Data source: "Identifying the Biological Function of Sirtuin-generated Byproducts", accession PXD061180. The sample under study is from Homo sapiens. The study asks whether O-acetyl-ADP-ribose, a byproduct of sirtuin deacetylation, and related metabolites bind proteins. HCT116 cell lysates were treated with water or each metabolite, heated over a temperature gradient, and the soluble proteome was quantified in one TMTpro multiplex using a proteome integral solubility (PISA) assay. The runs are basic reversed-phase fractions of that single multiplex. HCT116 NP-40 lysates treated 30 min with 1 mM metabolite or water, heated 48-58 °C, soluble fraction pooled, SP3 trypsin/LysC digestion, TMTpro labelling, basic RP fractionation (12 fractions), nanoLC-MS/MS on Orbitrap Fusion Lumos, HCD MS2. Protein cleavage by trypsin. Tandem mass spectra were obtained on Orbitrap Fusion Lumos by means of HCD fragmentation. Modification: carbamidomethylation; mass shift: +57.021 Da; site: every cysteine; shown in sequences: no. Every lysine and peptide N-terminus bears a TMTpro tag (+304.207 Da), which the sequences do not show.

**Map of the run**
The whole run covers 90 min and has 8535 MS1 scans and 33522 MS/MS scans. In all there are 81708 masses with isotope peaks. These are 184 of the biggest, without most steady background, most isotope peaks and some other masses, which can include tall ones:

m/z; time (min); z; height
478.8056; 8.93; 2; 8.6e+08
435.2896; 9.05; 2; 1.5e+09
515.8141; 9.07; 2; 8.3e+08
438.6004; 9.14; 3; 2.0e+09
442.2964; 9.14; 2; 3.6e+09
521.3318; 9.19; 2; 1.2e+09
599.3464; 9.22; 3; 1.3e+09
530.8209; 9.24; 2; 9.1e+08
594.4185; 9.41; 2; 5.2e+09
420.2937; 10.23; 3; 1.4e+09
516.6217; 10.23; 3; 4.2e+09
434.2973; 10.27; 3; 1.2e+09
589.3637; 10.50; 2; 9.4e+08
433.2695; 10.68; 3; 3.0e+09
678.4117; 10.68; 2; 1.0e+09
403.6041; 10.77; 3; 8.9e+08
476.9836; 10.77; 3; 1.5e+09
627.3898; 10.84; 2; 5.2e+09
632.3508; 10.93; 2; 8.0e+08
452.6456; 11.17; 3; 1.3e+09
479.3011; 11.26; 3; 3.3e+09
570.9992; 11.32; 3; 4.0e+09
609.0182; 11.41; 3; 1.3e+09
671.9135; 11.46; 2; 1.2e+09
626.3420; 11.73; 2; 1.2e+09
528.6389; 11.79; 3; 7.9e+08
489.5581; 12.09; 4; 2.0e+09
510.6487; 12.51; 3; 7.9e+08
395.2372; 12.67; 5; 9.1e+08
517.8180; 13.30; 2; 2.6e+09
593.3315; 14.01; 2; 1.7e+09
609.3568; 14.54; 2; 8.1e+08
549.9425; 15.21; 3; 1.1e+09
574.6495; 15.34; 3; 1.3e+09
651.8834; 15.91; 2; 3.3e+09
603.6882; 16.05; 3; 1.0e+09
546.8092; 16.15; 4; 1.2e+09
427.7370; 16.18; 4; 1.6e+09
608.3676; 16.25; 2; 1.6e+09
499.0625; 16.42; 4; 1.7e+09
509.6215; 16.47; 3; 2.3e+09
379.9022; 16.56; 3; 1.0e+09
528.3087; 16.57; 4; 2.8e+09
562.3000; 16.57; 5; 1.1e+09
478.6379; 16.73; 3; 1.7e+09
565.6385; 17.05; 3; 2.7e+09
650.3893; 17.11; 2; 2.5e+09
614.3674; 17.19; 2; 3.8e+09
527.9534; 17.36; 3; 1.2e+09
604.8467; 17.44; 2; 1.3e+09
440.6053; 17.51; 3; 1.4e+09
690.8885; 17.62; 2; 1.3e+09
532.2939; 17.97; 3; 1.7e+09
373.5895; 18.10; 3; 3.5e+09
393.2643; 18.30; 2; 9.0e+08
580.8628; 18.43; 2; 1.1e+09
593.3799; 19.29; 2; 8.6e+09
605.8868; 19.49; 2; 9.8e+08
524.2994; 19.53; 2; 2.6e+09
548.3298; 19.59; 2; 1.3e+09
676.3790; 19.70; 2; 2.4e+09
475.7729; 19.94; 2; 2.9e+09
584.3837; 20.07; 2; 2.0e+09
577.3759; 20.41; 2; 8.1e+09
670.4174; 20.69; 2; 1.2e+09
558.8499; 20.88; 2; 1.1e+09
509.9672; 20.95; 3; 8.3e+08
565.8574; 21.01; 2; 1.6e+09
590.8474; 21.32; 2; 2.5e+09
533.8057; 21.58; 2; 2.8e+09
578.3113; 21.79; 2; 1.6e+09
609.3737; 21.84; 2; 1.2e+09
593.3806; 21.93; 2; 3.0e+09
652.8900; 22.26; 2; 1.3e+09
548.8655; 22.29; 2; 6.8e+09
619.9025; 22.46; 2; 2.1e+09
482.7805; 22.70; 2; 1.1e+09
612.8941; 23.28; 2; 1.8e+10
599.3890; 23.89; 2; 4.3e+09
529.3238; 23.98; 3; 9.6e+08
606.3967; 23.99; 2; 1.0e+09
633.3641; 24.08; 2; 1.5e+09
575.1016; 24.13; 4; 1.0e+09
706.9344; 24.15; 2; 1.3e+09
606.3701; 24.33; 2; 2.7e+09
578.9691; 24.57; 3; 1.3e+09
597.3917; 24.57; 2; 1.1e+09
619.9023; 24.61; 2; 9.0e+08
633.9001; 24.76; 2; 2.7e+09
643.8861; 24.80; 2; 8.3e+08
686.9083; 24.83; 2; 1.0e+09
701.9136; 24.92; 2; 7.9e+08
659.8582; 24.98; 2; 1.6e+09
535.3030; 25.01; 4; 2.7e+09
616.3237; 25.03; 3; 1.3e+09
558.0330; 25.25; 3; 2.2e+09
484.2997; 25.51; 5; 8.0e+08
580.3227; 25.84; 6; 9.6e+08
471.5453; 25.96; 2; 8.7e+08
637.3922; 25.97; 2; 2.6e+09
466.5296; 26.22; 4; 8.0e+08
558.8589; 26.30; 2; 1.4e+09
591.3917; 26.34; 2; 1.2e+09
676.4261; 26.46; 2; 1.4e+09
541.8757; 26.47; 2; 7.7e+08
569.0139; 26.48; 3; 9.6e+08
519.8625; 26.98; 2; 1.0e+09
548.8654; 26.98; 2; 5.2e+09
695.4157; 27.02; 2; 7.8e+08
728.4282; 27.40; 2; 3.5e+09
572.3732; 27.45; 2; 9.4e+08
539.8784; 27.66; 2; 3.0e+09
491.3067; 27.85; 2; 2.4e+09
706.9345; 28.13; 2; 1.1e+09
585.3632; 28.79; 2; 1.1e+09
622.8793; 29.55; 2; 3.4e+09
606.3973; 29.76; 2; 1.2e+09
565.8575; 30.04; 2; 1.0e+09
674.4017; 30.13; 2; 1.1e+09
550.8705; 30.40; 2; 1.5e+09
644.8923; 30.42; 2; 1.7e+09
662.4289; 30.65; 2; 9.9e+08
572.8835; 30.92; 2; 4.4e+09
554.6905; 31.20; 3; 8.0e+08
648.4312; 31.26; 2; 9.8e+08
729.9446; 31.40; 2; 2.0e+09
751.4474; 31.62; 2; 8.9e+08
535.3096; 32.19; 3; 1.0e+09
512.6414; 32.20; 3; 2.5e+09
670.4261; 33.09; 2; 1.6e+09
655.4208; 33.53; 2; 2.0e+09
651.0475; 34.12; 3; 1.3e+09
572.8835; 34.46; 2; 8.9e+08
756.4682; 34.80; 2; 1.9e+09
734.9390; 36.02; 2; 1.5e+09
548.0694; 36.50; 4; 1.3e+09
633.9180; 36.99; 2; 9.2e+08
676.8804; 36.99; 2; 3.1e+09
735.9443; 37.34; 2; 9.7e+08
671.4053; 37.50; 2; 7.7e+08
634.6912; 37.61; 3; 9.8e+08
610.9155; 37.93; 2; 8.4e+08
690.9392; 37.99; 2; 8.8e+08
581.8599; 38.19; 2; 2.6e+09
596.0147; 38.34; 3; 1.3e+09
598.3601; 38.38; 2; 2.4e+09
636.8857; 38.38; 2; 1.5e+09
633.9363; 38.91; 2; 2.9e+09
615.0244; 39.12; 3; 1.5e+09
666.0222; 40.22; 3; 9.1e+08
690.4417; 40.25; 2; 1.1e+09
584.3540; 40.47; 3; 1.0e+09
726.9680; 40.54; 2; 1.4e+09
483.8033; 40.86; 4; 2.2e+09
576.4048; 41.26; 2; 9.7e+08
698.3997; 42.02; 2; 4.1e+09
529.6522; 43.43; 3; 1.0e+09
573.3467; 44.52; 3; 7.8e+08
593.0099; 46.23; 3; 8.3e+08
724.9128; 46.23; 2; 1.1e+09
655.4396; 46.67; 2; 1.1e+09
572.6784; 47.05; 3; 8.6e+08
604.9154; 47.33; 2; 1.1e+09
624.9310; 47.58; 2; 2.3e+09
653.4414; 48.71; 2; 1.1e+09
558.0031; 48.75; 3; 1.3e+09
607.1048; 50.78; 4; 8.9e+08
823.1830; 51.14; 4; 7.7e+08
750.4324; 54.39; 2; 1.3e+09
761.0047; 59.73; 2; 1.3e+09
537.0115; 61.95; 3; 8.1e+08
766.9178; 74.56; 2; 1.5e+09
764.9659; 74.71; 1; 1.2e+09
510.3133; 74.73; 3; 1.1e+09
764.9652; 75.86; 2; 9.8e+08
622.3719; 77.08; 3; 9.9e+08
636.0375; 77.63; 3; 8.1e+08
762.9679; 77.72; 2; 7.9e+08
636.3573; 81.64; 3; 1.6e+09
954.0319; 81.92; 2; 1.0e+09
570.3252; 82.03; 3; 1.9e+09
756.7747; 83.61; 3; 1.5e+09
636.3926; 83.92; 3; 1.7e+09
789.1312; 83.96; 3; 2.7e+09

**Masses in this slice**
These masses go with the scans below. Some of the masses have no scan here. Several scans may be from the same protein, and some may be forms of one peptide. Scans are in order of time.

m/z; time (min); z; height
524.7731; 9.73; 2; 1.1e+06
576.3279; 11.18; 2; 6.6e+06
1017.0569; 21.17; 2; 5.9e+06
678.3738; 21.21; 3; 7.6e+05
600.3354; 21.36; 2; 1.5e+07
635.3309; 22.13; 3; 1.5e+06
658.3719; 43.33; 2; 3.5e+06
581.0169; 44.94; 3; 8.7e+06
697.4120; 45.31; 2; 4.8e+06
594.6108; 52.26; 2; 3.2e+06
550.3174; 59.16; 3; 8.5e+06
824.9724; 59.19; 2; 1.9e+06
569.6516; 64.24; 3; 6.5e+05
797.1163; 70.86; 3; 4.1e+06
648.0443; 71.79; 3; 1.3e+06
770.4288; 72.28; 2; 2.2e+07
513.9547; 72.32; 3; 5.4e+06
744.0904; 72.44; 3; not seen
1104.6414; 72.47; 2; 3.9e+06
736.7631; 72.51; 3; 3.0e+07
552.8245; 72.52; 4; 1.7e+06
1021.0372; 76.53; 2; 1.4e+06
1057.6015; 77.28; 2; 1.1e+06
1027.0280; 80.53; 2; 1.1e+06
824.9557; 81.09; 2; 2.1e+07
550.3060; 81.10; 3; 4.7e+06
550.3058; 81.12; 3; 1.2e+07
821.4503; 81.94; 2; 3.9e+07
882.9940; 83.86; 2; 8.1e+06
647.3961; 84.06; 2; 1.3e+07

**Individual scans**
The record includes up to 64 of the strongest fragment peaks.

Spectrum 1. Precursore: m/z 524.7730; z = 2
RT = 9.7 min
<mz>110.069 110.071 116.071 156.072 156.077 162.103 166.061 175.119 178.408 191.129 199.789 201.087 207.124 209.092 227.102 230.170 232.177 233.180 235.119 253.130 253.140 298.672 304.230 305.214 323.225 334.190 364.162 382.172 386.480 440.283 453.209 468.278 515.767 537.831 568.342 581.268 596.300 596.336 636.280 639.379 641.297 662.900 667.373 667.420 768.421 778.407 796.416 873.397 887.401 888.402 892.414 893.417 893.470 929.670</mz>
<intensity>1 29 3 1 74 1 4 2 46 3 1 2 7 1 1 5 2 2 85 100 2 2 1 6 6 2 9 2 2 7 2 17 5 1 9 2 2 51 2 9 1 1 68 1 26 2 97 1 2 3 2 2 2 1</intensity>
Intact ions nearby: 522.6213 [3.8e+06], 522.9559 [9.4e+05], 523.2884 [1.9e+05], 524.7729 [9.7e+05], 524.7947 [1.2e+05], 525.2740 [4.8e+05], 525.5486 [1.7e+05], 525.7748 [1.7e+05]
Ions assigned: y1+ = 156.077; y2+ = 253.130; y3+ = 382.172; y4+ = 453.209; y6+ = 581.268; b1+ = 468.278; b3+ = 596.336; b4+ = 667.373; b5+ = 796.416; b6+ = 893.470; y2-H2O+ = 235.119; y3-H2O+ = 364.162; b5-H2O+ = 778.407; a1+ = 440.283; a3+ = 568.342; a4+ = 639.379; a5+ = 768.421; parent-H2O++ = 515.767; internal-AE = 201.087; internal-EP-H2O = 209.092; internal-EP = 227.102; immonium H = 110.071; tag ion = 305.214
Assignment: YGAAEPH
Assignment confidence: 95%
Other possibilities: none close
Source protein: NEDD8-activating enzyme E1 regulatory subunit (NAE1, Q13564) (or a close relative)

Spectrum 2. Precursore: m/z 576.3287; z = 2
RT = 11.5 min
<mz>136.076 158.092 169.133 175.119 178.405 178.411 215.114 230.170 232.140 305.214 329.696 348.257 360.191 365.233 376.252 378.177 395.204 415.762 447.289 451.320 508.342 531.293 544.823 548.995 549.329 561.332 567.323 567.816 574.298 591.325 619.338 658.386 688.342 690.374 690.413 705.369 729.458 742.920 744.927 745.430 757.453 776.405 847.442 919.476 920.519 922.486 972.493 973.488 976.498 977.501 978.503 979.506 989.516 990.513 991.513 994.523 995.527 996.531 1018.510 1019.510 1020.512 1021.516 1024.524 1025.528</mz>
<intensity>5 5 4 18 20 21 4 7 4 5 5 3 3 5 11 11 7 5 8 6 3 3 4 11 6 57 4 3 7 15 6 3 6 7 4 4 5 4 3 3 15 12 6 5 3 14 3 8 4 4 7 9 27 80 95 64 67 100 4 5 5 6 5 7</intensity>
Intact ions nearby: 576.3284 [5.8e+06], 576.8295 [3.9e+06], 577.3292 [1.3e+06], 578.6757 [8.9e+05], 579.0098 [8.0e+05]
Ions assigned: y1+ = 175.119; y2+ = 232.140; y3+ = 395.204; y5+ = 591.325; y6+ = 705.369; y7+ = 776.405; b1+ = 376.252; b2+ = 447.289; b3+ = 561.332; b4+ = 658.386; b5+ = 757.453; b6+ = 920.519; y1-NH3+ = 158.092; y2-NH3+ = 215.114; y3-NH3+ = 378.177; y5-NH3+ = 574.298; y6-NH3+ = 688.342; a1+ = 348.257; a5+ = 729.458; parent-H2O++ = 567.323; parent-NH3++ = 567.816; internal-PVY = 360.191; immonium Y = 136.076; tag ion = 305.214
Assignment: AANPVYGR
Assignment confidence: 99%
Other possibilities: none close
Source protein: DNA replication licensing factor MCM3 (MCM3, P25205)

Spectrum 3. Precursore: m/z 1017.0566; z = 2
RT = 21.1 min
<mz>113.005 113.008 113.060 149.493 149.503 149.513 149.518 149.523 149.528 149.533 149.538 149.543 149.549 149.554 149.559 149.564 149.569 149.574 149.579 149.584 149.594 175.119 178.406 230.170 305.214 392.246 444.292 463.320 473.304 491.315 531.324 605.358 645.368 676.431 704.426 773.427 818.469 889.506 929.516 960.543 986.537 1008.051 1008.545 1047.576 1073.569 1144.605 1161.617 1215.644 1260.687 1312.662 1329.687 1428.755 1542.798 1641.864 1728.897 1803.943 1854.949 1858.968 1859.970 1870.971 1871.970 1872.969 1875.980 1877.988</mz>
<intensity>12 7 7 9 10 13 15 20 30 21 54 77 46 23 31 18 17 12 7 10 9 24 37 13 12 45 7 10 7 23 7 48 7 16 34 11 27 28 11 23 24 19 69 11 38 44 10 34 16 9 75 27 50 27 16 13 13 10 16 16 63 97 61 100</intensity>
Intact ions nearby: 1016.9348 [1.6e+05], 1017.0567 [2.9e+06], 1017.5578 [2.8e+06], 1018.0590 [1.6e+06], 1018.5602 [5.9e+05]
Ions assigned: y1+ = 175.119; y4+ = 444.292; y5+ = 531.324; y6+ = 645.368; y7+ = 773.427; y9+ = 929.516; y10+ = 986.537; y11+ = 1073.569; y12+ = 1144.605; y13+ = 1215.644; y14+ = 1329.687; y15+ = 1428.755; y16+ = 1542.798; y17+ = 1641.864; b1+ = 392.246; b2+ = 491.315; b3+ = 605.358; b4+ = 704.426; b5+ = 818.469; b6+ = 889.506; b7+ = 960.543; b8+ = 1047.576; b10+ = 1161.617; b11+ = 1260.687; y14-NH3+ = 1312.662; b2-H2O+ = 473.304; a2+ = 463.320; a4+ = 676.431; parent-H2O++ = 1008.051; parent-NH3++ = 1008.545; tag ion = 305.214
Assignment: SVNVNAASGGVQNSGIVR
Assignment confidence: 99%
Other possibilities: none close
Source protein: Protein NEDD1 (NEDD1, Q8NHV4)

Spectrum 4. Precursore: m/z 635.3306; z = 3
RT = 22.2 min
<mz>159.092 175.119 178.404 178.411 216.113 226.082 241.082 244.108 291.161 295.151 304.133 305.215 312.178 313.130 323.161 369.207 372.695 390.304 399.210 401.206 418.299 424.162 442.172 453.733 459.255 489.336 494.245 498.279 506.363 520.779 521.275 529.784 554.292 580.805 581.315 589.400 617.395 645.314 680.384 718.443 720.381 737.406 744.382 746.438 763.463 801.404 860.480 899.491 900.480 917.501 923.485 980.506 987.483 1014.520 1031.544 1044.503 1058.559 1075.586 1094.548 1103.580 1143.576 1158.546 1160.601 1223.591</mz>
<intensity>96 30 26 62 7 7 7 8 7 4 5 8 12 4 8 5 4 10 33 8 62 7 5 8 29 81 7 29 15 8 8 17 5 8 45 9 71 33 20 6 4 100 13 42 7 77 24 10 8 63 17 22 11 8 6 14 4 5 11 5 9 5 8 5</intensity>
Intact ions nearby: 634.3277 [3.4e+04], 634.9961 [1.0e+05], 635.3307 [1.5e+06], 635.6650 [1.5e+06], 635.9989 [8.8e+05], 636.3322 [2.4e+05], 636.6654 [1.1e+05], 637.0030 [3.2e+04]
Ions assigned: y1+ = 175.119; y2+ = 312.178; y3+ = 399.210; y4+ = 498.279; y5+ = 645.314; y5++ = 323.161; y6+ = 744.382; y6++ = 372.695; y7+ = 801.404; y7++ = 401.206; y8+ = 987.483; y8++ = 494.245; y9+ = 1044.503; y10+ = 1158.546; b1+ = 418.299; b2+ = 489.336; b3+ = 617.395; b4+ = 746.438; b5+ = 860.480; b6+ = 917.501; b7+ = 1103.580; b8+ = 1160.601; y2-NH3+ = 295.151; y5-CH4SO+ = 581.315; y5-CH4SO++ = 291.161; y6-CH4SO+ = 680.384; y7-CH4SO+ = 737.406; y7-CH4SO++ = 369.207; y8-CH4SO+ = 923.485; y9-CH4SO+ = 980.506; y10-CH4SO+ = 1094.548; y11-CH4SO+ = 1223.591; b6-H2O+ = 899.491; b6-NH3+ = 900.480; b8-NH3+ = 1143.576; a1+ = 390.304; a3+ = 589.400; a4+ = 718.443; a7+ = 1075.586; internal-GW-CO = 216.113; internal-GW = 244.108; internal-GVM[+15.9949] = 304.133; immonium W = 159.092; tag ion = 305.215
Assignment: LAQENGWGVM[+15.9949]VSHR
Assignment confidence: 99%
Other possibilities: none close
Source protein: Gamma-enolase (ENO2, P09104)

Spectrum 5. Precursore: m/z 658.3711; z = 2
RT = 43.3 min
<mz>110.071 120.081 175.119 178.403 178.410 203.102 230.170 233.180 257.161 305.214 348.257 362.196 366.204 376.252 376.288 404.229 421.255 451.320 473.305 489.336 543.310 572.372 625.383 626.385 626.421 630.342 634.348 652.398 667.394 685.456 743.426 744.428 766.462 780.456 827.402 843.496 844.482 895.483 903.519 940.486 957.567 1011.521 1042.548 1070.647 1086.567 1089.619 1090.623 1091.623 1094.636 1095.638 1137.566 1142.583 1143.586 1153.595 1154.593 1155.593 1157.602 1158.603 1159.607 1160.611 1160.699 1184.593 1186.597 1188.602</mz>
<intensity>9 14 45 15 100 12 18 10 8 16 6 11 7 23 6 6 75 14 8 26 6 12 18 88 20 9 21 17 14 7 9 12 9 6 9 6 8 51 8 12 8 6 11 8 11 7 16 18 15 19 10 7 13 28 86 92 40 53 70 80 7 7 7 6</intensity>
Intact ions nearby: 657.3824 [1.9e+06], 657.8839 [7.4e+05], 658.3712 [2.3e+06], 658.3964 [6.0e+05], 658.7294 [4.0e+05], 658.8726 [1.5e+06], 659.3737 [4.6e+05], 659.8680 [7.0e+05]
Ions assigned: y1+ = 175.119; y3+ = 421.255; y6+ = 827.402; y7+ = 940.486; b1+ = 376.252; b2+ = 489.336; b3+ = 652.398; b4+ = 780.456; b5+ = 895.483; b6+ = 1042.548; y2-NH3+ = 257.161; y3-NH3+ = 404.229; a1+ = 348.257; immonium F = 120.081; tag ion = 305.214
Assignment: ALYQDFVR
Assignment confidence: 99%
Other possibilities: none close
Source protein: Gamma-enolase (ENO2, P09104)

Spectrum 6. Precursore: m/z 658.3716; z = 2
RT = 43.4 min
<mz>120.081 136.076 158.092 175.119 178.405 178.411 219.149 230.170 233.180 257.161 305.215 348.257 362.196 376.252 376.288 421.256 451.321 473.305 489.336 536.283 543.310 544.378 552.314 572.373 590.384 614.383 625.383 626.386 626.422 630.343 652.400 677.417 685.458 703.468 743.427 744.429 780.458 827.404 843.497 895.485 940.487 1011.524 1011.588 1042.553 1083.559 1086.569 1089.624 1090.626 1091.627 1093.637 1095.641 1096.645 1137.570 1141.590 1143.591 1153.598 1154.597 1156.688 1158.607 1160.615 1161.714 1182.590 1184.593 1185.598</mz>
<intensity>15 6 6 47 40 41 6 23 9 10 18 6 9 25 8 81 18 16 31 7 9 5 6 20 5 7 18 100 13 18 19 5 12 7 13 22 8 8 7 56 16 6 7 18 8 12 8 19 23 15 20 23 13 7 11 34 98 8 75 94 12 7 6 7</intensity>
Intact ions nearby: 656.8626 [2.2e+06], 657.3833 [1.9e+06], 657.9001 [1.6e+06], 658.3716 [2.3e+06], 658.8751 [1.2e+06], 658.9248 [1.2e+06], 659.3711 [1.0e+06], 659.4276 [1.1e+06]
The same precursor as scan 5 and at about the same time. Shared peaks include that scan's b3+, b4+, b5+, b6+, y1+, y3+, y6+ and y7+.
Ions assigned: y1+ = 175.119; y3+ = 421.256; y4+ = 536.283; y6+ = 827.404; y7+ = 940.487; b1+ = 376.252; b2+ = 489.336; b3+ = 652.400; b4+ = 780.458; b5+ = 895.485; b6+ = 1042.553; y1-NH3+ = 158.092; y2-NH3+ = 257.161; a1+ = 348.257; immonium F = 120.081; immonium Y = 136.076; tag ion = 305.215
Assignment: ALYQDFVR
Assignment confidence: 99%
Other possibilities: none close
Source protein: Gamma-enolase (ENO2, P09104)

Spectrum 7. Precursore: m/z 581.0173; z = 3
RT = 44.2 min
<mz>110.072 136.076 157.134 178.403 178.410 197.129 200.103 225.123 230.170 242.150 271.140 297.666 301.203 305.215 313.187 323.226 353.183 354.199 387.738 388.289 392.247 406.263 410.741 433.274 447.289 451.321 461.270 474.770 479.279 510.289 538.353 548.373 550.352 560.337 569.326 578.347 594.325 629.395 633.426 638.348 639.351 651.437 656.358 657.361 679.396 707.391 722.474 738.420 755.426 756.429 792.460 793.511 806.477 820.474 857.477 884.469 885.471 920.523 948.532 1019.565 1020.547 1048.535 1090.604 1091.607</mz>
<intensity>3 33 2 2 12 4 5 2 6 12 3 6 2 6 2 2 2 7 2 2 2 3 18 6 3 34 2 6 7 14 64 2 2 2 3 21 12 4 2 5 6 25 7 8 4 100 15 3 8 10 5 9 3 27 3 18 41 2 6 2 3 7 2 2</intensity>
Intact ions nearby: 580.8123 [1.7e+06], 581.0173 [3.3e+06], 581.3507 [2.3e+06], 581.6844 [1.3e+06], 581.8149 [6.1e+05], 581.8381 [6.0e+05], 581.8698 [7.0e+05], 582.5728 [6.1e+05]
Ions assigned: y1+ = 451.321; y2+ = 538.353; y3+ = 651.437; y4+ = 722.474; y5+ = 793.511; b1+ = 392.247; b2+ = 479.279; b3+ = 578.347; b4+ = 707.391; b5+ = 820.474; b6+ = 948.532; b7+ = 1019.565; b8+ = 1090.604; y3-H2O+ = 633.426; b2-H2O+ = 461.270; b3-H2O+ = 560.337; a3+ = 550.352; a4+ = 679.396; internal-QA = 200.103; internal-IQ = 242.150; internal-QAA = 271.140; internal-IQA = 313.187; tag ion = 305.215; b8+ M+1 = 1091.607
Assignment: SSVEIQAALSK
Assignment confidence: 99%
Other possibilities: none close
Source protein: DNA replication licensing factor MCM3 (MCM3, P25205)

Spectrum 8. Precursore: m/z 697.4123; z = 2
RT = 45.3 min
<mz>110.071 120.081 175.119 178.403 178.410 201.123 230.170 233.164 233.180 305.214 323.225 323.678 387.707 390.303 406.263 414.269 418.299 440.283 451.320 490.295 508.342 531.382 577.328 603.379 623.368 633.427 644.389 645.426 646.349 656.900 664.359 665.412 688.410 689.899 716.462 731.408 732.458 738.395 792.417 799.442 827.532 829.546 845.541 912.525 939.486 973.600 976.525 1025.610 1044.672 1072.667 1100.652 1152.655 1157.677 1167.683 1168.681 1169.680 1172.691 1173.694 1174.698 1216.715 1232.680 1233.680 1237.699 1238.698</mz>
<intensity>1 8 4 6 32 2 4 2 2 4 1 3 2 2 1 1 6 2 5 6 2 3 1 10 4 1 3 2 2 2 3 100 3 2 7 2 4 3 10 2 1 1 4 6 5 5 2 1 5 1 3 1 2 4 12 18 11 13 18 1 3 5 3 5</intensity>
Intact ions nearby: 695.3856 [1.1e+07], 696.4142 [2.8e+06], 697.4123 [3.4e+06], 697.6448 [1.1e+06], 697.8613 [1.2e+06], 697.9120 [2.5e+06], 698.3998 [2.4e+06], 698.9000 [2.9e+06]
Ions assigned: y1+ = 175.119; y8+ = 976.525; b1+ = 418.299; b2+ = 531.382; b3+ = 645.426; b4+ = 732.458; b5+ = 845.541; b6+ = 973.600; b7+ = 1072.667; y7-CH4SO+ = 799.442; y8-CH4SO+ = 912.525; b5-H2O+ = 827.532; a1+ = 390.303; a7+ = 1044.672; parent-CH4SO++ = 665.412; parent-H2O++ = 688.410; tag ion = 305.214
Assignment: ILNSIQVM[+15.9949]R
Assignment confidence: 90%
Other possibilities: none close
Source protein: Ephrin type-B receptor 2 (EPHB2, P29323)

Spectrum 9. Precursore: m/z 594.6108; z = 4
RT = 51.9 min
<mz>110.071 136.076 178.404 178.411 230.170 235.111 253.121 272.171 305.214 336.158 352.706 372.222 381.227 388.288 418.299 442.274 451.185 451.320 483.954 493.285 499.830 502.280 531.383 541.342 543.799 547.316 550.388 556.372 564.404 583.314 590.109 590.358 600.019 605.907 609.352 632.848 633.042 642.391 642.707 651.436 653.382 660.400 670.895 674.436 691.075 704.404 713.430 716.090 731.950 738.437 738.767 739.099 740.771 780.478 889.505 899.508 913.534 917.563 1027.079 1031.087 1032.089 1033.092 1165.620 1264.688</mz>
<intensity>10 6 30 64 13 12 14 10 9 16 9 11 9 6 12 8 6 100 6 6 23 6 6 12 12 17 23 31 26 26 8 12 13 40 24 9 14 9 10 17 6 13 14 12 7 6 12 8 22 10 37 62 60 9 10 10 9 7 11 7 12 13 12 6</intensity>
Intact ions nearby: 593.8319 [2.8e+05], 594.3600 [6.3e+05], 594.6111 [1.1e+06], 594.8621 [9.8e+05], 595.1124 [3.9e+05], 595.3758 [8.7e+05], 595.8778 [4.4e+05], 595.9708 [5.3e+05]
Ions assigned: -
Assignment: unidentified

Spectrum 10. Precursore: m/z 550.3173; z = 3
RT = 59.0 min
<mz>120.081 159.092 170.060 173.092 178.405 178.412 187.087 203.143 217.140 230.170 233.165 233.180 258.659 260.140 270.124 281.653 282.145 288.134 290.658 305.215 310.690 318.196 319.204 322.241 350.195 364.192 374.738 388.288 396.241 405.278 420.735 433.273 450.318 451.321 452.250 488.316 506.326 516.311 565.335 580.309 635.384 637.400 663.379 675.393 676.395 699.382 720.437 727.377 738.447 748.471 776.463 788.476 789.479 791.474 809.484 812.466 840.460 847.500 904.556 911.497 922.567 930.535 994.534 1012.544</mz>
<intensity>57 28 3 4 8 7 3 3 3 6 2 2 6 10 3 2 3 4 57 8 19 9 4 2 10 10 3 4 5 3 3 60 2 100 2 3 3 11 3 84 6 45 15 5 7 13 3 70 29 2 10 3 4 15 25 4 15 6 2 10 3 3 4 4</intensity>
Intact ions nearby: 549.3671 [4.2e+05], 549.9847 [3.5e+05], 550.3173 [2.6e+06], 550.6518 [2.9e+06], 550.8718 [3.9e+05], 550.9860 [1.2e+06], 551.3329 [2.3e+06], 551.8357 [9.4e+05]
Ions assigned: y1+ = 451.321; y2+ = 637.400; y2++ = 319.204; y3+ = 738.447; y4+ = 809.484; y5+ = 922.567; b1+ = 433.273; b2+ = 580.309; b3+ = 727.377; b4+ = 840.460; b5+ = 911.497; b6+ = 1012.544; y2-NH3++ = 310.690; y3-H2O+ = 720.437; y4-H2O+ = 791.474; y4-H2O++ = 396.241; y5-H2O+ = 904.556; b2-CH4SO+ = 516.311; b3-CH4SO+ = 663.379; b4-CH4SO+ = 776.463; b5-CH4SO+ = 847.500; b6-H2O+ = 994.534; a1+ = 405.278; a3+ = 699.382; a4+ = 812.466; internal-AT = 173.092; internal-TW-CO = 260.140; internal-TW-H2O = 270.124; internal-TW = 288.134; immonium F = 120.081; immonium W = 159.092; tag ion = 305.215
Assignment: QM[+15.9949]FLATWK
Assignment confidence: 99%
Other possibilities: none close
Source protein: AP-1 complex subunit beta-1 (AP1B1, Q10567)

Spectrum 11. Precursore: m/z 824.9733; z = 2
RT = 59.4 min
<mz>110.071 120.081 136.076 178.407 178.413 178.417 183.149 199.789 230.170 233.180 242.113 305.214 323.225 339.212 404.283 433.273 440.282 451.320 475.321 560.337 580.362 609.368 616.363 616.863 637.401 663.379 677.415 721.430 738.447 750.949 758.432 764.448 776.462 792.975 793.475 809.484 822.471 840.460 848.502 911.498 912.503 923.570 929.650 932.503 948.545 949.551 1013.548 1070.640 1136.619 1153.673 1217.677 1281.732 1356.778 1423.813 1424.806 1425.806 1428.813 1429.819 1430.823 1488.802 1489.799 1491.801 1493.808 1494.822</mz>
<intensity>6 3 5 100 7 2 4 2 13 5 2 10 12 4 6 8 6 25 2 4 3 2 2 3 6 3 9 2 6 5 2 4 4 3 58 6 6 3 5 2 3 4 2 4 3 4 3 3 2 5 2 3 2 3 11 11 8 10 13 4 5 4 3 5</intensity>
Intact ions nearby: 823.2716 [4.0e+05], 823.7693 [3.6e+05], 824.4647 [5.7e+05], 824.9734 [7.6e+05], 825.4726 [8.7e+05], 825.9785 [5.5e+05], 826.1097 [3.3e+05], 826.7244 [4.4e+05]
Same neutral mass as scan 10, at another charge and at about the same time. Shared peaks include scan 10's b1+, b4+, b5+, y1+, y2+, y3+ and y4+.
Ions assigned: y1+ = 451.320; y2+ = 637.401; y3+ = 738.447; y4+ = 809.484; b1+ = 433.273; b4+ = 840.460; b5+ = 911.498; b3-CH4SO+ = 663.379; b4-CH4SO+ = 776.462; b6-CH4SO+ = 948.545; parent-CH4SO++ = 792.975; immonium F = 120.081; tag ion = 305.214
Assignment: QM[+15.9949]FLATWK
Assignment confidence: 90%
Other possibilities: none close
Source protein: AP-1 complex subunit beta-1 (AP1B1, Q10567)

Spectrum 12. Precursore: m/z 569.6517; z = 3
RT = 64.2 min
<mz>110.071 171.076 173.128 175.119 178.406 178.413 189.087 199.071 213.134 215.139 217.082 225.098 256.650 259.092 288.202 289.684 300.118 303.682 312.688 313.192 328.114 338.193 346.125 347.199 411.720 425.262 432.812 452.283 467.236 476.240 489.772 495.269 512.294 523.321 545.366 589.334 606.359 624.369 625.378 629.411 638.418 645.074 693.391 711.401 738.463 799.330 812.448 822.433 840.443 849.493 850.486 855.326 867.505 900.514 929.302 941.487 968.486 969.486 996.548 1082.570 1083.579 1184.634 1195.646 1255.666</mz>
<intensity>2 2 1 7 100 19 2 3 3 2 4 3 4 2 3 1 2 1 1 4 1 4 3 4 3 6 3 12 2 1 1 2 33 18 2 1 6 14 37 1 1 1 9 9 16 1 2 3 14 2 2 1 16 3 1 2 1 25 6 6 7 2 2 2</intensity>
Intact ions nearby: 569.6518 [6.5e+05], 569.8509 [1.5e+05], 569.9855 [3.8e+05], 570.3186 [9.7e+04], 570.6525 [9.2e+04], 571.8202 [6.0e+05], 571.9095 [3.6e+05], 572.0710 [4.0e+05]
Ions assigned: y1+ = 175.119; y2+ = 288.202; y3+ = 425.262; y3++ = 213.134; y4+ = 512.294; y4++ = 256.650; y5+ = 625.378; y5++ = 313.192; y6+ = 738.463; y7+ = 867.505; y8+ = 996.548; y9+ = 1083.579; y10+ = 1184.634; y11+ = 1255.666; b1+ = 452.283; b2+ = 523.321; b3+ = 624.369; b4+ = 711.401; b5+ = 840.443; b6+ = 969.486; b7+ = 1082.570; b8+ = 1195.646; y4-NH3+ = 495.269; y7-H2O+ = 849.493; y7-NH3+ = 850.486; y8-H2O++ = 489.772; b3-H2O+ = 606.359; b4-H2O+ = 693.391; b5-H2O+ = 822.433; a5+ = 812.448; a6+ = 941.487; internal-TS-H2O = 171.076; internal-TS = 189.087; internal-SE-H2O = 199.071; internal-SE = 217.082; internal-SH = 225.098; internal-EE = 259.092; internal-SEE-H2O = 328.114; internal-SEE = 346.125; immonium H = 110.071
Assignment: FATSEELLSHLR
Assignment confidence: 99%
Other possibilities: none close
Source protein: Zinc finger protein 503 (ZNF503, Q96F45) (or a close relative)

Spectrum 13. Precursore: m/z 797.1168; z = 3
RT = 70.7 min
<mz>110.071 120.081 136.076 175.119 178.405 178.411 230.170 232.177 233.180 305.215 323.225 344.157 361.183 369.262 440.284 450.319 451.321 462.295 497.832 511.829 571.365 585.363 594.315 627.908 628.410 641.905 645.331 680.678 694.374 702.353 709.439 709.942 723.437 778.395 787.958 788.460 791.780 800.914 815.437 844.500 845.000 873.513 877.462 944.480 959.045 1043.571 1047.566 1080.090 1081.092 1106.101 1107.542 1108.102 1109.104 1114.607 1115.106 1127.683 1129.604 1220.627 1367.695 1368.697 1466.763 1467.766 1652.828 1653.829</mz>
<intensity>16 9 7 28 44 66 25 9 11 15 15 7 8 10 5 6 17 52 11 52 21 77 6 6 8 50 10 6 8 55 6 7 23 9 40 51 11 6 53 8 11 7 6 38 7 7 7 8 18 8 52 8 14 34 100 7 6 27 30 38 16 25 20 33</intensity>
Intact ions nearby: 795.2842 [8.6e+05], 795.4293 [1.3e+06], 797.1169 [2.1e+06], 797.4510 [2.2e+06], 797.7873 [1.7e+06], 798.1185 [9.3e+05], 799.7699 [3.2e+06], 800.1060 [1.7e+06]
Ions assigned: y1+ = 175.119; y3+ = 361.183; y6+ = 645.331; y7+ = 702.353; y8+ = 815.437; y9+ = 944.480; y10+ = 1107.542; y11+ = 1220.627; y12+ = 1367.695; y13+ = 1466.763; y15+ = 1652.828; b1++ = 369.262; b3++ = 462.295; b4++ = 511.829; b5++ = 585.363; b6++ = 641.905; b7++ = 723.437; b8++ = 787.958; b9++ = 844.500; y3-NH3+ = 344.157; immonium F = 120.081; immonium Y = 136.076; tag ion = 305.215; b8++ M+1 = 788.460; b9++ M+1 = 845.000; y12+ M+1 = 1368.697; y13+ M+1 = 1467.766; y15+ M+1 = 1653.829
Assignment: KGEVFLYEIGGNIGER
Assignment confidence: 99%
Other possibilities: none close
Source protein: Rho GTPase-activating protein 18 (ARHGAP18, Q8N392)

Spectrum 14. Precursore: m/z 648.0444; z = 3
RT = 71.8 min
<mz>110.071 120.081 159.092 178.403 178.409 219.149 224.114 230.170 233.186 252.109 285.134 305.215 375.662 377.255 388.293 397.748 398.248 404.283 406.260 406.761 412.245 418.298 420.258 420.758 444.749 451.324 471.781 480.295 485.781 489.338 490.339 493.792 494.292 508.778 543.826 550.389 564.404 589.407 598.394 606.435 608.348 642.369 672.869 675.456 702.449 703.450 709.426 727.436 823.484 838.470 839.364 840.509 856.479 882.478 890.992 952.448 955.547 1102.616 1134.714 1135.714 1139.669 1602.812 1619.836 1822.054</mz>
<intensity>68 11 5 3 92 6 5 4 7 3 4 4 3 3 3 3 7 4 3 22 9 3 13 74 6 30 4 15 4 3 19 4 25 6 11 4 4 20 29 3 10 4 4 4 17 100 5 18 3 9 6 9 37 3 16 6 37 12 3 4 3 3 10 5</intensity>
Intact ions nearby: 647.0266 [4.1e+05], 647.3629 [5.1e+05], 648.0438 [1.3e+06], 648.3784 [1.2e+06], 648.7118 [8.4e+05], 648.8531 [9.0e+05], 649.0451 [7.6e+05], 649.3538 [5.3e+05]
Ions assigned: y1+ = 451.324; y2+ = 564.404; y3+ = 727.436; y4+ = 856.479; y5+ = 955.547; y3-H2O+ = 709.426; y4-H2O+ = 838.470; parent-NH3+++ = 642.369; tag ion = 305.215
Assignment: DIVNLQVEM[+31.9898]IK
Assignment confidence: 85%
Other possibilities: none close
Source protein: Protein NEDD1 (NEDD1, Q8NHV4)

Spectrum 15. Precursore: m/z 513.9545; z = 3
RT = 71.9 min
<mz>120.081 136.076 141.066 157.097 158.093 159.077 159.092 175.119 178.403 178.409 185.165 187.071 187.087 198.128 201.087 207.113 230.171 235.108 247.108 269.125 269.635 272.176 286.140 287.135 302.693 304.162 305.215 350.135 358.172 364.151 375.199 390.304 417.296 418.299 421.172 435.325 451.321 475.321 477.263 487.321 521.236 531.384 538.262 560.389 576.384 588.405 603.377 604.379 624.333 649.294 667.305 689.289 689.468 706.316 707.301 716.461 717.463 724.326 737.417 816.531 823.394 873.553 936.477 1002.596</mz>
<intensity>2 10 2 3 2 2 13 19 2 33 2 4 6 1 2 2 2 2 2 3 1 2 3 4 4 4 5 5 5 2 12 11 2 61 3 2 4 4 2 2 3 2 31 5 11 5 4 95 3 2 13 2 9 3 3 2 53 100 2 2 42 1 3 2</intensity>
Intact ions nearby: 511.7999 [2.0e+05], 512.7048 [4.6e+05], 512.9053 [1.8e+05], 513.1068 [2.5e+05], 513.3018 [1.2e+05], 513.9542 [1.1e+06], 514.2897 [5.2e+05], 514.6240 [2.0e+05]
Ions assigned: y1+ = 175.119; y2+ = 304.162; y3+ = 375.199; y4+ = 538.262; y4++ = 269.635; y5+ = 667.305; y6+ = 724.326; y7+ = 823.394; y8+ = 936.477; b1+ = 418.299; b2+ = 604.379; b3+ = 717.463; b4+ = 816.531; b5+ = 873.553; b6+ = 1002.596; y1-NH3+ = 158.093; y2-NH3+ = 287.135; y3-NH3+ = 358.172; y4-NH3+ = 521.236; y5-H2O+ = 649.294; y6-H2O+ = 706.316; y6-NH3+ = 707.301; a1+ = 390.304; a2+ = 576.384; a3+ = 689.468; internal-VG = 157.097; internal-GE-CO = 159.077; internal-GE = 187.071; internal-AE = 201.087; internal-YA-CO = 207.113; internal-YA = 235.108; internal-VGE = 286.140; internal-GEY = 350.135; internal-EYA = 364.151; internal-GEYA = 421.172; immonium Y = 136.076; immonium W = 159.092; tag ion = 305.215
Assignment: IWIVGEYAER
Assignment confidence: 99%
Other possibilities: none close
Source protein: AP-1 complex subunit beta-1 (AP1B1, Q10567) (or a close relative)

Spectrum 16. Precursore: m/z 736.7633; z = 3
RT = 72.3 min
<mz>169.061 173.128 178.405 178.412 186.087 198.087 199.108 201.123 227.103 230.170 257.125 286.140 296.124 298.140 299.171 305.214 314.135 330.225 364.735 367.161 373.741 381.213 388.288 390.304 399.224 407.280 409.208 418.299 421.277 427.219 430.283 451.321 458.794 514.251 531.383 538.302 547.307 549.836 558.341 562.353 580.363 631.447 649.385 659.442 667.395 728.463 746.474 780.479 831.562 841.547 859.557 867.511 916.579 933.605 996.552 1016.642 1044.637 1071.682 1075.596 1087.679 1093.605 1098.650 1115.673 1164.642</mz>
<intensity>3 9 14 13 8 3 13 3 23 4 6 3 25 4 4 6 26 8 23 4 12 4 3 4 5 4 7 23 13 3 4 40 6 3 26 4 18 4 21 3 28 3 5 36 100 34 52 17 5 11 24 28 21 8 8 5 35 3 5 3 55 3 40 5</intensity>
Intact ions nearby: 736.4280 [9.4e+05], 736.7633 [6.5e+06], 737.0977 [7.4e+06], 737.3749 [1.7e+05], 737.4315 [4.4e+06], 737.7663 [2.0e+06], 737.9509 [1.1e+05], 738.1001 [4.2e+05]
Ions assigned: y1+ = 451.321; y2+ = 580.363; y3+ = 667.395; y4+ = 780.479; y5+ = 867.511; y6+ = 996.552; y7+ = 1093.605; y7++ = 547.307; y8+ = 1164.642; b1+ = 418.299; b2+ = 531.383; b3+ = 659.442; b4+ = 746.474; b5+ = 859.557; b6+ = 916.579; b7+ = 1044.637; b8+ = 1115.673; y2-H2O+ = 562.353; y3-H2O+ = 649.385; y7-H2O+ = 1075.596; y7-H2O++ = 538.302; b4-H2O+ = 728.463; b5-H2O+ = 841.547; b8-NH3+ = 1098.650; a1+ = 390.304; a3+ = 631.447; a5+ = 831.562; a7+ = 1016.642; a8+ = 1087.679; internal-SI-CO = 173.128; internal-GQ = 186.087; internal-PE-CO = 199.108; internal-SI = 201.123; internal-PE = 227.103; internal-GQA = 257.125; internal-PES-H2O = 296.124; internal-APE = 298.140; internal-IGQ = 299.171; internal-PES = 314.135; internal-PESI = 427.219; internal-PESIS = 514.251; tag ion = 305.214
Assignment: LLQSIGQAPESISEK
Assignment confidence: 99%
Other possibilities: none close
Source protein: NEDD8-activating enzyme E1 regulatory subunit (NAE1, Q13564)

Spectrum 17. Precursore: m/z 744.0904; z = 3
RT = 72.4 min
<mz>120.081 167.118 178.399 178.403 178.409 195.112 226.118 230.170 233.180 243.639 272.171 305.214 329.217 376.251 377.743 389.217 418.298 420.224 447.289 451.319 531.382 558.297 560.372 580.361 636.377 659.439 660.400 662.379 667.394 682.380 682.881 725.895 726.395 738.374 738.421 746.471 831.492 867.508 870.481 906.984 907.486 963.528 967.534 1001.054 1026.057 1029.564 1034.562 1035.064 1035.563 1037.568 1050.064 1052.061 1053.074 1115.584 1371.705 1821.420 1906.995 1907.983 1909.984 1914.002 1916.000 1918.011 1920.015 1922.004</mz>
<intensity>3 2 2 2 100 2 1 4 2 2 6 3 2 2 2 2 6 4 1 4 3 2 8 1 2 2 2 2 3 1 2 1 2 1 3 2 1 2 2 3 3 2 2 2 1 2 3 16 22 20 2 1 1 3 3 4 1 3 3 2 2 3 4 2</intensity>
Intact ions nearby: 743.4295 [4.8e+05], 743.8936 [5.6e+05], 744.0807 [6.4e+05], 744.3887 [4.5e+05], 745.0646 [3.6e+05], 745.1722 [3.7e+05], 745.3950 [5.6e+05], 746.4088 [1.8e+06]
Ions assigned: y1+ = 451.319; y2+ = 580.361; y3+ = 667.394; y5+ = 867.508; y7+ = 1115.584; y7++ = 558.297; y10+ = 1371.705; y14++ = 906.984; b1+ = 418.298; b2+ = 531.382; b3+ = 659.439; b4+ = 746.471; parent-NH3+++ = 738.421; tag ion = 305.214; y14++ M+1 = 907.486
Assignment: LLQSIGQAPESISEK plus a sodium ion in place of a proton (+21.982 Da), site not determined
Assignment confidence: 40%
Other possibilities: none close
Source protein: NEDD8-activating enzyme E1 regulatory subunit (NAE1, Q13564), if the peptide is right

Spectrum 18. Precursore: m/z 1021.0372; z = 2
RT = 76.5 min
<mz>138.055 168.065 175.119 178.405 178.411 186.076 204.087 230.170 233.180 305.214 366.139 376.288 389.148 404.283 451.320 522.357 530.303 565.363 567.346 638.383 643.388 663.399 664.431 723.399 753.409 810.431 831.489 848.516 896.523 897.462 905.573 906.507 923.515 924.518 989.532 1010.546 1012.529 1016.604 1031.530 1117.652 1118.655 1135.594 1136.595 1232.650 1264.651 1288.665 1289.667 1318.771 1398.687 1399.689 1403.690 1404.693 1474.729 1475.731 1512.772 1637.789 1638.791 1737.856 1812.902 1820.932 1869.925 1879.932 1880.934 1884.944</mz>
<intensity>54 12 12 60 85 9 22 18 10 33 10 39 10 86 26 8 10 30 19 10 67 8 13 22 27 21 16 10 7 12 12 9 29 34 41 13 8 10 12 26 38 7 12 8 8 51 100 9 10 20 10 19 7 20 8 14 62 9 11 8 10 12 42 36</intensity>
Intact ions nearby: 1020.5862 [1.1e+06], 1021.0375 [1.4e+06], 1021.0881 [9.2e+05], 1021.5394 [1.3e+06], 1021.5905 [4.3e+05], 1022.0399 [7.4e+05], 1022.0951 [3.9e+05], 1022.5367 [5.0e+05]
Ions assigned: y1+ = 175.119; y4+ = 530.303; y5+ = 643.388; y8+ = 1031.530; y11+ = 1288.665; y12+ = 1403.690; y13+ = 1474.729; y14+ = 1637.789; b1+ = 404.283; b2+ = 567.346; b3+ = 638.383; b4+ = 753.409; b5+ = 810.431; b6+ = 897.462; b7+ = 1010.546; b10+ = 1398.687; a1+ = 376.288; parent-NH3++ = 1012.529; internal-CLD = 389.148; tag ion = 305.214
Assignment: VYADGSICLDILQNR
Assignment confidence: 99%
Other possibilities: none close
Source protein: Ubiquitin-conjugating enzyme E2 A (UBE2A, P49459) (or a close relative)

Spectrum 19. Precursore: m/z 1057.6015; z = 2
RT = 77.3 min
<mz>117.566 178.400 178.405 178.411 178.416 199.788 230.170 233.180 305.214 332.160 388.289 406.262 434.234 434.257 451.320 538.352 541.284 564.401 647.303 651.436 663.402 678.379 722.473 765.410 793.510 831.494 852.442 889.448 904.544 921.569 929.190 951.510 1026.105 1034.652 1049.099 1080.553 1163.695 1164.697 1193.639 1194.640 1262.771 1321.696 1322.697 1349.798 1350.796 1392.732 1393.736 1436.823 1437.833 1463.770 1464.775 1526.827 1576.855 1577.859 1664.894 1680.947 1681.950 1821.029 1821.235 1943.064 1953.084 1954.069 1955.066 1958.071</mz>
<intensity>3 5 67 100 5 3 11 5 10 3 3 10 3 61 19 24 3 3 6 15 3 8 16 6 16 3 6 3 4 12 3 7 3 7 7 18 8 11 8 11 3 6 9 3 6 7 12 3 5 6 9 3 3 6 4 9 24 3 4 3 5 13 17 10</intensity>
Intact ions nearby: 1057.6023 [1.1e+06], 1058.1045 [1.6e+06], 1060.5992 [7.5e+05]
Against scan 7, the neutral mass is about 373.16 Da heavier. The peaks in common include that scan's y1+, y2+, y3+, y4+ and y5+. Moved by the same mass: scan 7's b1+ to 765.410 (b4+ here), b2+ to 852.442 (b5+ here), b3+ to 951.510 (b6+ here), b4+ to 1080.553 (b7+ here), b5+ to 1193.639 (b8+ here).
Ions assigned: y1+ = 451.320; y2+ = 538.352; y3+ = 651.436; y4+ = 722.473; y5+ = 793.510; y6+ = 921.569; y7+ = 1034.652; y8+ = 1163.695; y9+ = 1262.771; y10+ = 1349.798; y11+ = 1436.823; y13+ = 1680.947; b1+ = 434.257; b3+ = 678.379; b4+ = 765.410; b5+ = 852.442; b6+ = 951.510; b7+ = 1080.553; b8+ = 1193.639; b9+ = 1321.696; b10+ = 1392.732; b11+ = 1463.770; b12+ = 1576.855; y6-NH3+ = 904.544; a1+ = 406.262; parent-NH3++ = 1049.099; internal-PFS = 332.160; internal-PFSSVE = 647.303; tag ion = 305.214; y8+ M+1 = 1164.697; b8+ M+1 = 1194.640; b9+ M+1 = 1322.697; b10+ M+1 = 1393.736; y11+ M+1 = 1437.833; b11+ M+1 = 1464.775
Assignment: EPFSSVEIQAALSK
Assignment confidence: 99%
Other possibilities: none close
Source protein: DNA replication licensing factor MCM3 (MCM3, P25205)

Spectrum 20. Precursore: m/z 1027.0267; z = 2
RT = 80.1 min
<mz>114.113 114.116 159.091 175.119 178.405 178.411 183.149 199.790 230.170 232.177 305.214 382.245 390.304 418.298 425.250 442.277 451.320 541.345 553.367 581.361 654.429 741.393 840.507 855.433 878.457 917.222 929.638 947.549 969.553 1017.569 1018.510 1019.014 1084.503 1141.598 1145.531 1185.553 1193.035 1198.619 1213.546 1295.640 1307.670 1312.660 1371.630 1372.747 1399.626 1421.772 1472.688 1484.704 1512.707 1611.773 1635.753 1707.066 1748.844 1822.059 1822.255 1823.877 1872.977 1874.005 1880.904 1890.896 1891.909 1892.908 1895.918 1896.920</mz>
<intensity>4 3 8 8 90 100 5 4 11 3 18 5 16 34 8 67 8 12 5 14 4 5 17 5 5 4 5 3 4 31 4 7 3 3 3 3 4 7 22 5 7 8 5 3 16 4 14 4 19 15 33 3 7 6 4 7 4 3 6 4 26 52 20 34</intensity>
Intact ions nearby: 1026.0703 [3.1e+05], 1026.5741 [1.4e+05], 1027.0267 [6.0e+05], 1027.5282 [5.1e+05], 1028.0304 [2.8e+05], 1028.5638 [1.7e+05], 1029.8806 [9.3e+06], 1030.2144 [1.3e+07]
Ions assigned: y1+ = 175.119; y4+ = 442.277; y5+ = 541.345; y6+ = 654.429; y7+ = 840.507; y8+ = 969.553; y10+ = 1141.598; y11+ = 1198.619; y12+ = 1312.660; y13+ = 1472.688; y14+ = 1635.753; b1+ = 418.298; b2+ = 581.361; b3+ = 741.393; b4+ = 855.433; b7+ = 1084.503; b8+ = 1213.546; b9+ = 1399.626; b10+ = 1512.707; b11+ = 1611.773; y4-NH3+ = 425.250; y12-NH3+ = 1295.640; a1+ = 390.304; a2+ = 553.367; a8+ = 1185.553; a9+ = 1371.630; a10+ = 1484.704; parent-NH3++ = 1018.510; immonium W = 159.091; tag ion = 305.214; parent-NH3++ M+1 = 1019.014
Assignment: LYCNGDGEWLVPIGR
Assignment confidence: 99%
Other possibilities: none close
Source protein: Ephrin type-B receptor 2 (EPHB2, P29323)

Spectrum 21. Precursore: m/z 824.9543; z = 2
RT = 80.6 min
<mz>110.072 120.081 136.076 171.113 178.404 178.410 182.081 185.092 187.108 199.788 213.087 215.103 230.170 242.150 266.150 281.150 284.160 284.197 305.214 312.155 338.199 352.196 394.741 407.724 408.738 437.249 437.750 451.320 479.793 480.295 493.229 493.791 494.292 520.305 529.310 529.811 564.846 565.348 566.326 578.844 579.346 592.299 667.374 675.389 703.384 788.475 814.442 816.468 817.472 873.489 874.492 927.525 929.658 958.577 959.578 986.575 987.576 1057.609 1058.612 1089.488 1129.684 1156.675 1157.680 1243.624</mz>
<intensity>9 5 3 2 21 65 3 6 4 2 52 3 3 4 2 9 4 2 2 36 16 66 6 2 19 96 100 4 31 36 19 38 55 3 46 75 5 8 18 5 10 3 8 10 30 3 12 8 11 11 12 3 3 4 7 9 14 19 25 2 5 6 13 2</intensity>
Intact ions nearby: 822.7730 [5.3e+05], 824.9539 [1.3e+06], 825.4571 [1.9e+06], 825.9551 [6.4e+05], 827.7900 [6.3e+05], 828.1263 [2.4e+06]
Ions assigned: y1+ = 182.081; y2+ = 281.150; y4+ = 493.229; y5+ = 592.299; b3+ = 566.326; b4+ = 703.384; b5+ = 816.468; b6+ = 873.489; b6++ = 437.249; b7+ = 986.575; b7++ = 493.791; b8+ = 1057.609; b8++ = 529.310; b9+ = 1156.675; b9++ = 578.844; b8-H2O++ = 520.305; a4+ = 675.389; a5+ = 788.475; a7+ = 958.577; internal-GIA = 242.150; internal-IGI = 284.197; internal-VPD = 312.155; immonium H = 110.072; immonium F = 120.081; immonium Y = 136.076; tag ion = 305.214; b6++ M+1 = 437.750
Assignment: GFGHIGIAVPDVY
Assignment confidence: 99%
Other possibilities: none close
Source protein: Lactoylglutathione lyase (GLO1, Q04760)

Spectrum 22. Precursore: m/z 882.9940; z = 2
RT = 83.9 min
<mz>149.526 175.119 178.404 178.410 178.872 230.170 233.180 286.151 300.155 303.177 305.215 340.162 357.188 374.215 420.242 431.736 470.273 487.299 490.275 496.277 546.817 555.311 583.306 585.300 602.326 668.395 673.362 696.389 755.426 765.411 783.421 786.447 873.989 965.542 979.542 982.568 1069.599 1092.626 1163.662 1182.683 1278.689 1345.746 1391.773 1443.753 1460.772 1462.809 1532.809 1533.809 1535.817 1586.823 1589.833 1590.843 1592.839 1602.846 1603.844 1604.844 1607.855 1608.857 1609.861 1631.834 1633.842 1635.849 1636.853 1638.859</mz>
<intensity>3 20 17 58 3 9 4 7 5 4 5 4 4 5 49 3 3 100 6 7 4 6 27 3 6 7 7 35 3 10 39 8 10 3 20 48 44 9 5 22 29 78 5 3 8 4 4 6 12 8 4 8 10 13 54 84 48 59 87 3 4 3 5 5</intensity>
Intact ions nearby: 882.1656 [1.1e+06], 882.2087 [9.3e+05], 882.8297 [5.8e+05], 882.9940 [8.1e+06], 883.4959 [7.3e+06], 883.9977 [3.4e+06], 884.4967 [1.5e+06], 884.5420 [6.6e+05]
Ions assigned: y1+ = 175.119; y2+ = 303.177; y3+ = 374.215; y4+ = 487.299; y5+ = 602.326; y6+ = 673.362; y7+ = 786.447; y9+ = 982.568; y10+ = 1069.599; y11+ = 1182.683; y12+ = 1345.746; b1+ = 420.242; b2+ = 583.306; b3+ = 696.389; b4+ = 783.421; b6+ = 979.542; b7+ = 1092.626; b8+ = 1163.662; b9+ = 1278.689; b10+ = 1391.773; b11+ = 1462.809; y2-NH3+ = 286.151; y3-NH3+ = 357.188; y4-NH3+ = 470.273; y5-NH3+ = 585.300; y9-NH3+ = 965.542; b4-H2O+ = 765.411; a2+ = 555.311; a3+ = 668.395; a4+ = 755.426; parent-H2O++ = 873.989; internal-LAD = 300.155; internal-PVLAD = 496.277; tag ion = 305.215
Assignment: DYLSPVLADLAQR
Assignment confidence: 99%
Other possibilities: none close
Source protein: Ribosome-releasing factor 2, mitochondrial (GFM2, Q969S9)

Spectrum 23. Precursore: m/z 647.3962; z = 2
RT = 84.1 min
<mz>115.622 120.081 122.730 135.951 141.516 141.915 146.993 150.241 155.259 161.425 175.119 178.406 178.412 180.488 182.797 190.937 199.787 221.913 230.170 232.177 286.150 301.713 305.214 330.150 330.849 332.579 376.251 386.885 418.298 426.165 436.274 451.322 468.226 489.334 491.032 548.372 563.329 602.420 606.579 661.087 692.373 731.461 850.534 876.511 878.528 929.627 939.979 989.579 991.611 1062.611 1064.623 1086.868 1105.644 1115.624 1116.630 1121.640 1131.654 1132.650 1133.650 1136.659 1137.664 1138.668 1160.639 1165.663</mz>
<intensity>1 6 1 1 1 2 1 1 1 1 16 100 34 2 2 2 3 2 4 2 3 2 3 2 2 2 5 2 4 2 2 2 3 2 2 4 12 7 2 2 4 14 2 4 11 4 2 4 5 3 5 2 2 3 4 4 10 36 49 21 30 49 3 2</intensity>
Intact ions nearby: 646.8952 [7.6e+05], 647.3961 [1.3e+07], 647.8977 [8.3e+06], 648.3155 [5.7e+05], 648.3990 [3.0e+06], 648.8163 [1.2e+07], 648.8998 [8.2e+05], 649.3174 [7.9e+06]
Ions assigned: y1+ = 175.119; y4+ = 563.329; y5+ = 692.373; b1+ = 376.251; b2+ = 489.334; b3+ = 602.420; b4+ = 731.461; b5+ = 878.528; b6+ = 991.611; y2-NH3+ = 286.150; a5+ = 850.534; immonium F = 120.081; tag ion = 305.214
Assignment: ALLEFLQR
Assignment confidence: 99%
Other possibilities: none close
Source protein: Rho GTPase-activating protein 18 (ARHGAP18, Q8N392)

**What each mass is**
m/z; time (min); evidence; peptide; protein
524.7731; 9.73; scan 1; YGAAEPH; NAE1 (or a close relative)
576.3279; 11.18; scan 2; AANPVYGR; MCM3
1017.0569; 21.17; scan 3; SVNVNAASGGVQNSGIVR; NEDD1
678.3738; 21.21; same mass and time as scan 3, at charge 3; SVNVNAASGGVQNSGIVR; NEDD1
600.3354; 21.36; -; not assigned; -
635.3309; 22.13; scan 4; LAQENGWGVM[+15.9949]VSHR; ENO2
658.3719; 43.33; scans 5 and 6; ALYQDFVR; ENO2
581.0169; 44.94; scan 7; SSVEIQAALSK; MCM3
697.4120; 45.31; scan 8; ILNSIQVM[+15.9949]R; EPHB2
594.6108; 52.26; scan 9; not assigned; -
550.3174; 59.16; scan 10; QM[+15.9949]FLATWK; AP1B1
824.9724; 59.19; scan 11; QM[+15.9949]FLATWK; AP1B1
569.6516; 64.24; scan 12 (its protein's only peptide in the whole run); FATSEELLSHLR; ZNF503 (or a close relative) (rests on one peptide)
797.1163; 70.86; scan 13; KGEVFLYEIGGNIGER; ARHGAP18
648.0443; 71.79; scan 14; DIVNLQVEM[+31.9898]IK; NEDD1
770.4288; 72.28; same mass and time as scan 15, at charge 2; IWIVGEYAER; AP1B1 (or a close relative)
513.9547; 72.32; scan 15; IWIVGEYAER; AP1B1 (or a close relative)
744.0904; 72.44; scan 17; LLQSIGQAPESISEK + a sodium ion in place of a proton (+21.982 Da) (site open) (only a guess); NAE1, if the peptide is right
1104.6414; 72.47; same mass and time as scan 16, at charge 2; LLQSIGQAPESISEK; NAE1
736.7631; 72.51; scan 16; LLQSIGQAPESISEK; NAE1
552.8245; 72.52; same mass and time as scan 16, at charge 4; LLQSIGQAPESISEK; NAE1
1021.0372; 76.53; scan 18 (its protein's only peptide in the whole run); VYADGSICLDILQNR; UBE2A (or a close relative) (rests on one peptide)
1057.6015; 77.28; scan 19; EPFSSVEIQAALSK; MCM3
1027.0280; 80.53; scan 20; LYCNGDGEWLVPIGR; EPHB2
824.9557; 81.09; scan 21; GFGHIGIAVPDVY; GLO1
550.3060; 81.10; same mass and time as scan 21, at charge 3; GFGHIGIAVPDVY; GLO1
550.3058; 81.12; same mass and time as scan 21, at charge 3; GFGHIGIAVPDVY; GLO1
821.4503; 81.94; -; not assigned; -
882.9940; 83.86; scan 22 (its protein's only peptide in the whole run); DYLSPVLADLAQR; GFM2 (rests on one peptide)
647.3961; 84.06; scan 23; ALLEFLQR; ARHGAP18

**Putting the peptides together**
- Scans 1 and 16: 2 peptides of NEDD8-activating enzyme E1 regulatory subunit (NAE1, Q13564). These scans cover residues 364-378 and 485-491 of its 534 residues. 1 of the peptides could also come from a close relative. Scan 17 may belong here too.
- Scans 2, 7 and 19: 3 peptides of DNA replication licensing factor MCM3 (MCM3, P25205). These scans cover residues 451-458 and 778-791 of its 808 residues.
- Scans 3 and 14: 2 peptides of Protein NEDD1 (NEDD1, Q8NHV4). These scans cover residues 325-342 and 610-620 of its 660 residues.
- Scans 4, 5 and 6: 2 peptides of Gamma-enolase (ENO2, P09104). These scans cover residues 278-285 and 359-372 of its 434 residues.
- Scans 8 and 20: 2 peptides of Ephrin type-B receptor 2 (EPHB2, P29323). These scans cover residues 239-253 and 967-975 of its 1055 residues.
- Scans 10, 11 and 15: 2 peptides of AP-1 complex subunit beta-1 (AP1B1, Q10567). These scans cover residues 449-458 and 844-851 of its 949 residues. 1 of the peptides could also come from a close relative.
- Scans 13 and 23: 2 peptides of Rho GTPase-activating protein 18 (ARHGAP18, Q8N392). These scans cover residues 456-463 and 621-636 of its 663 residues.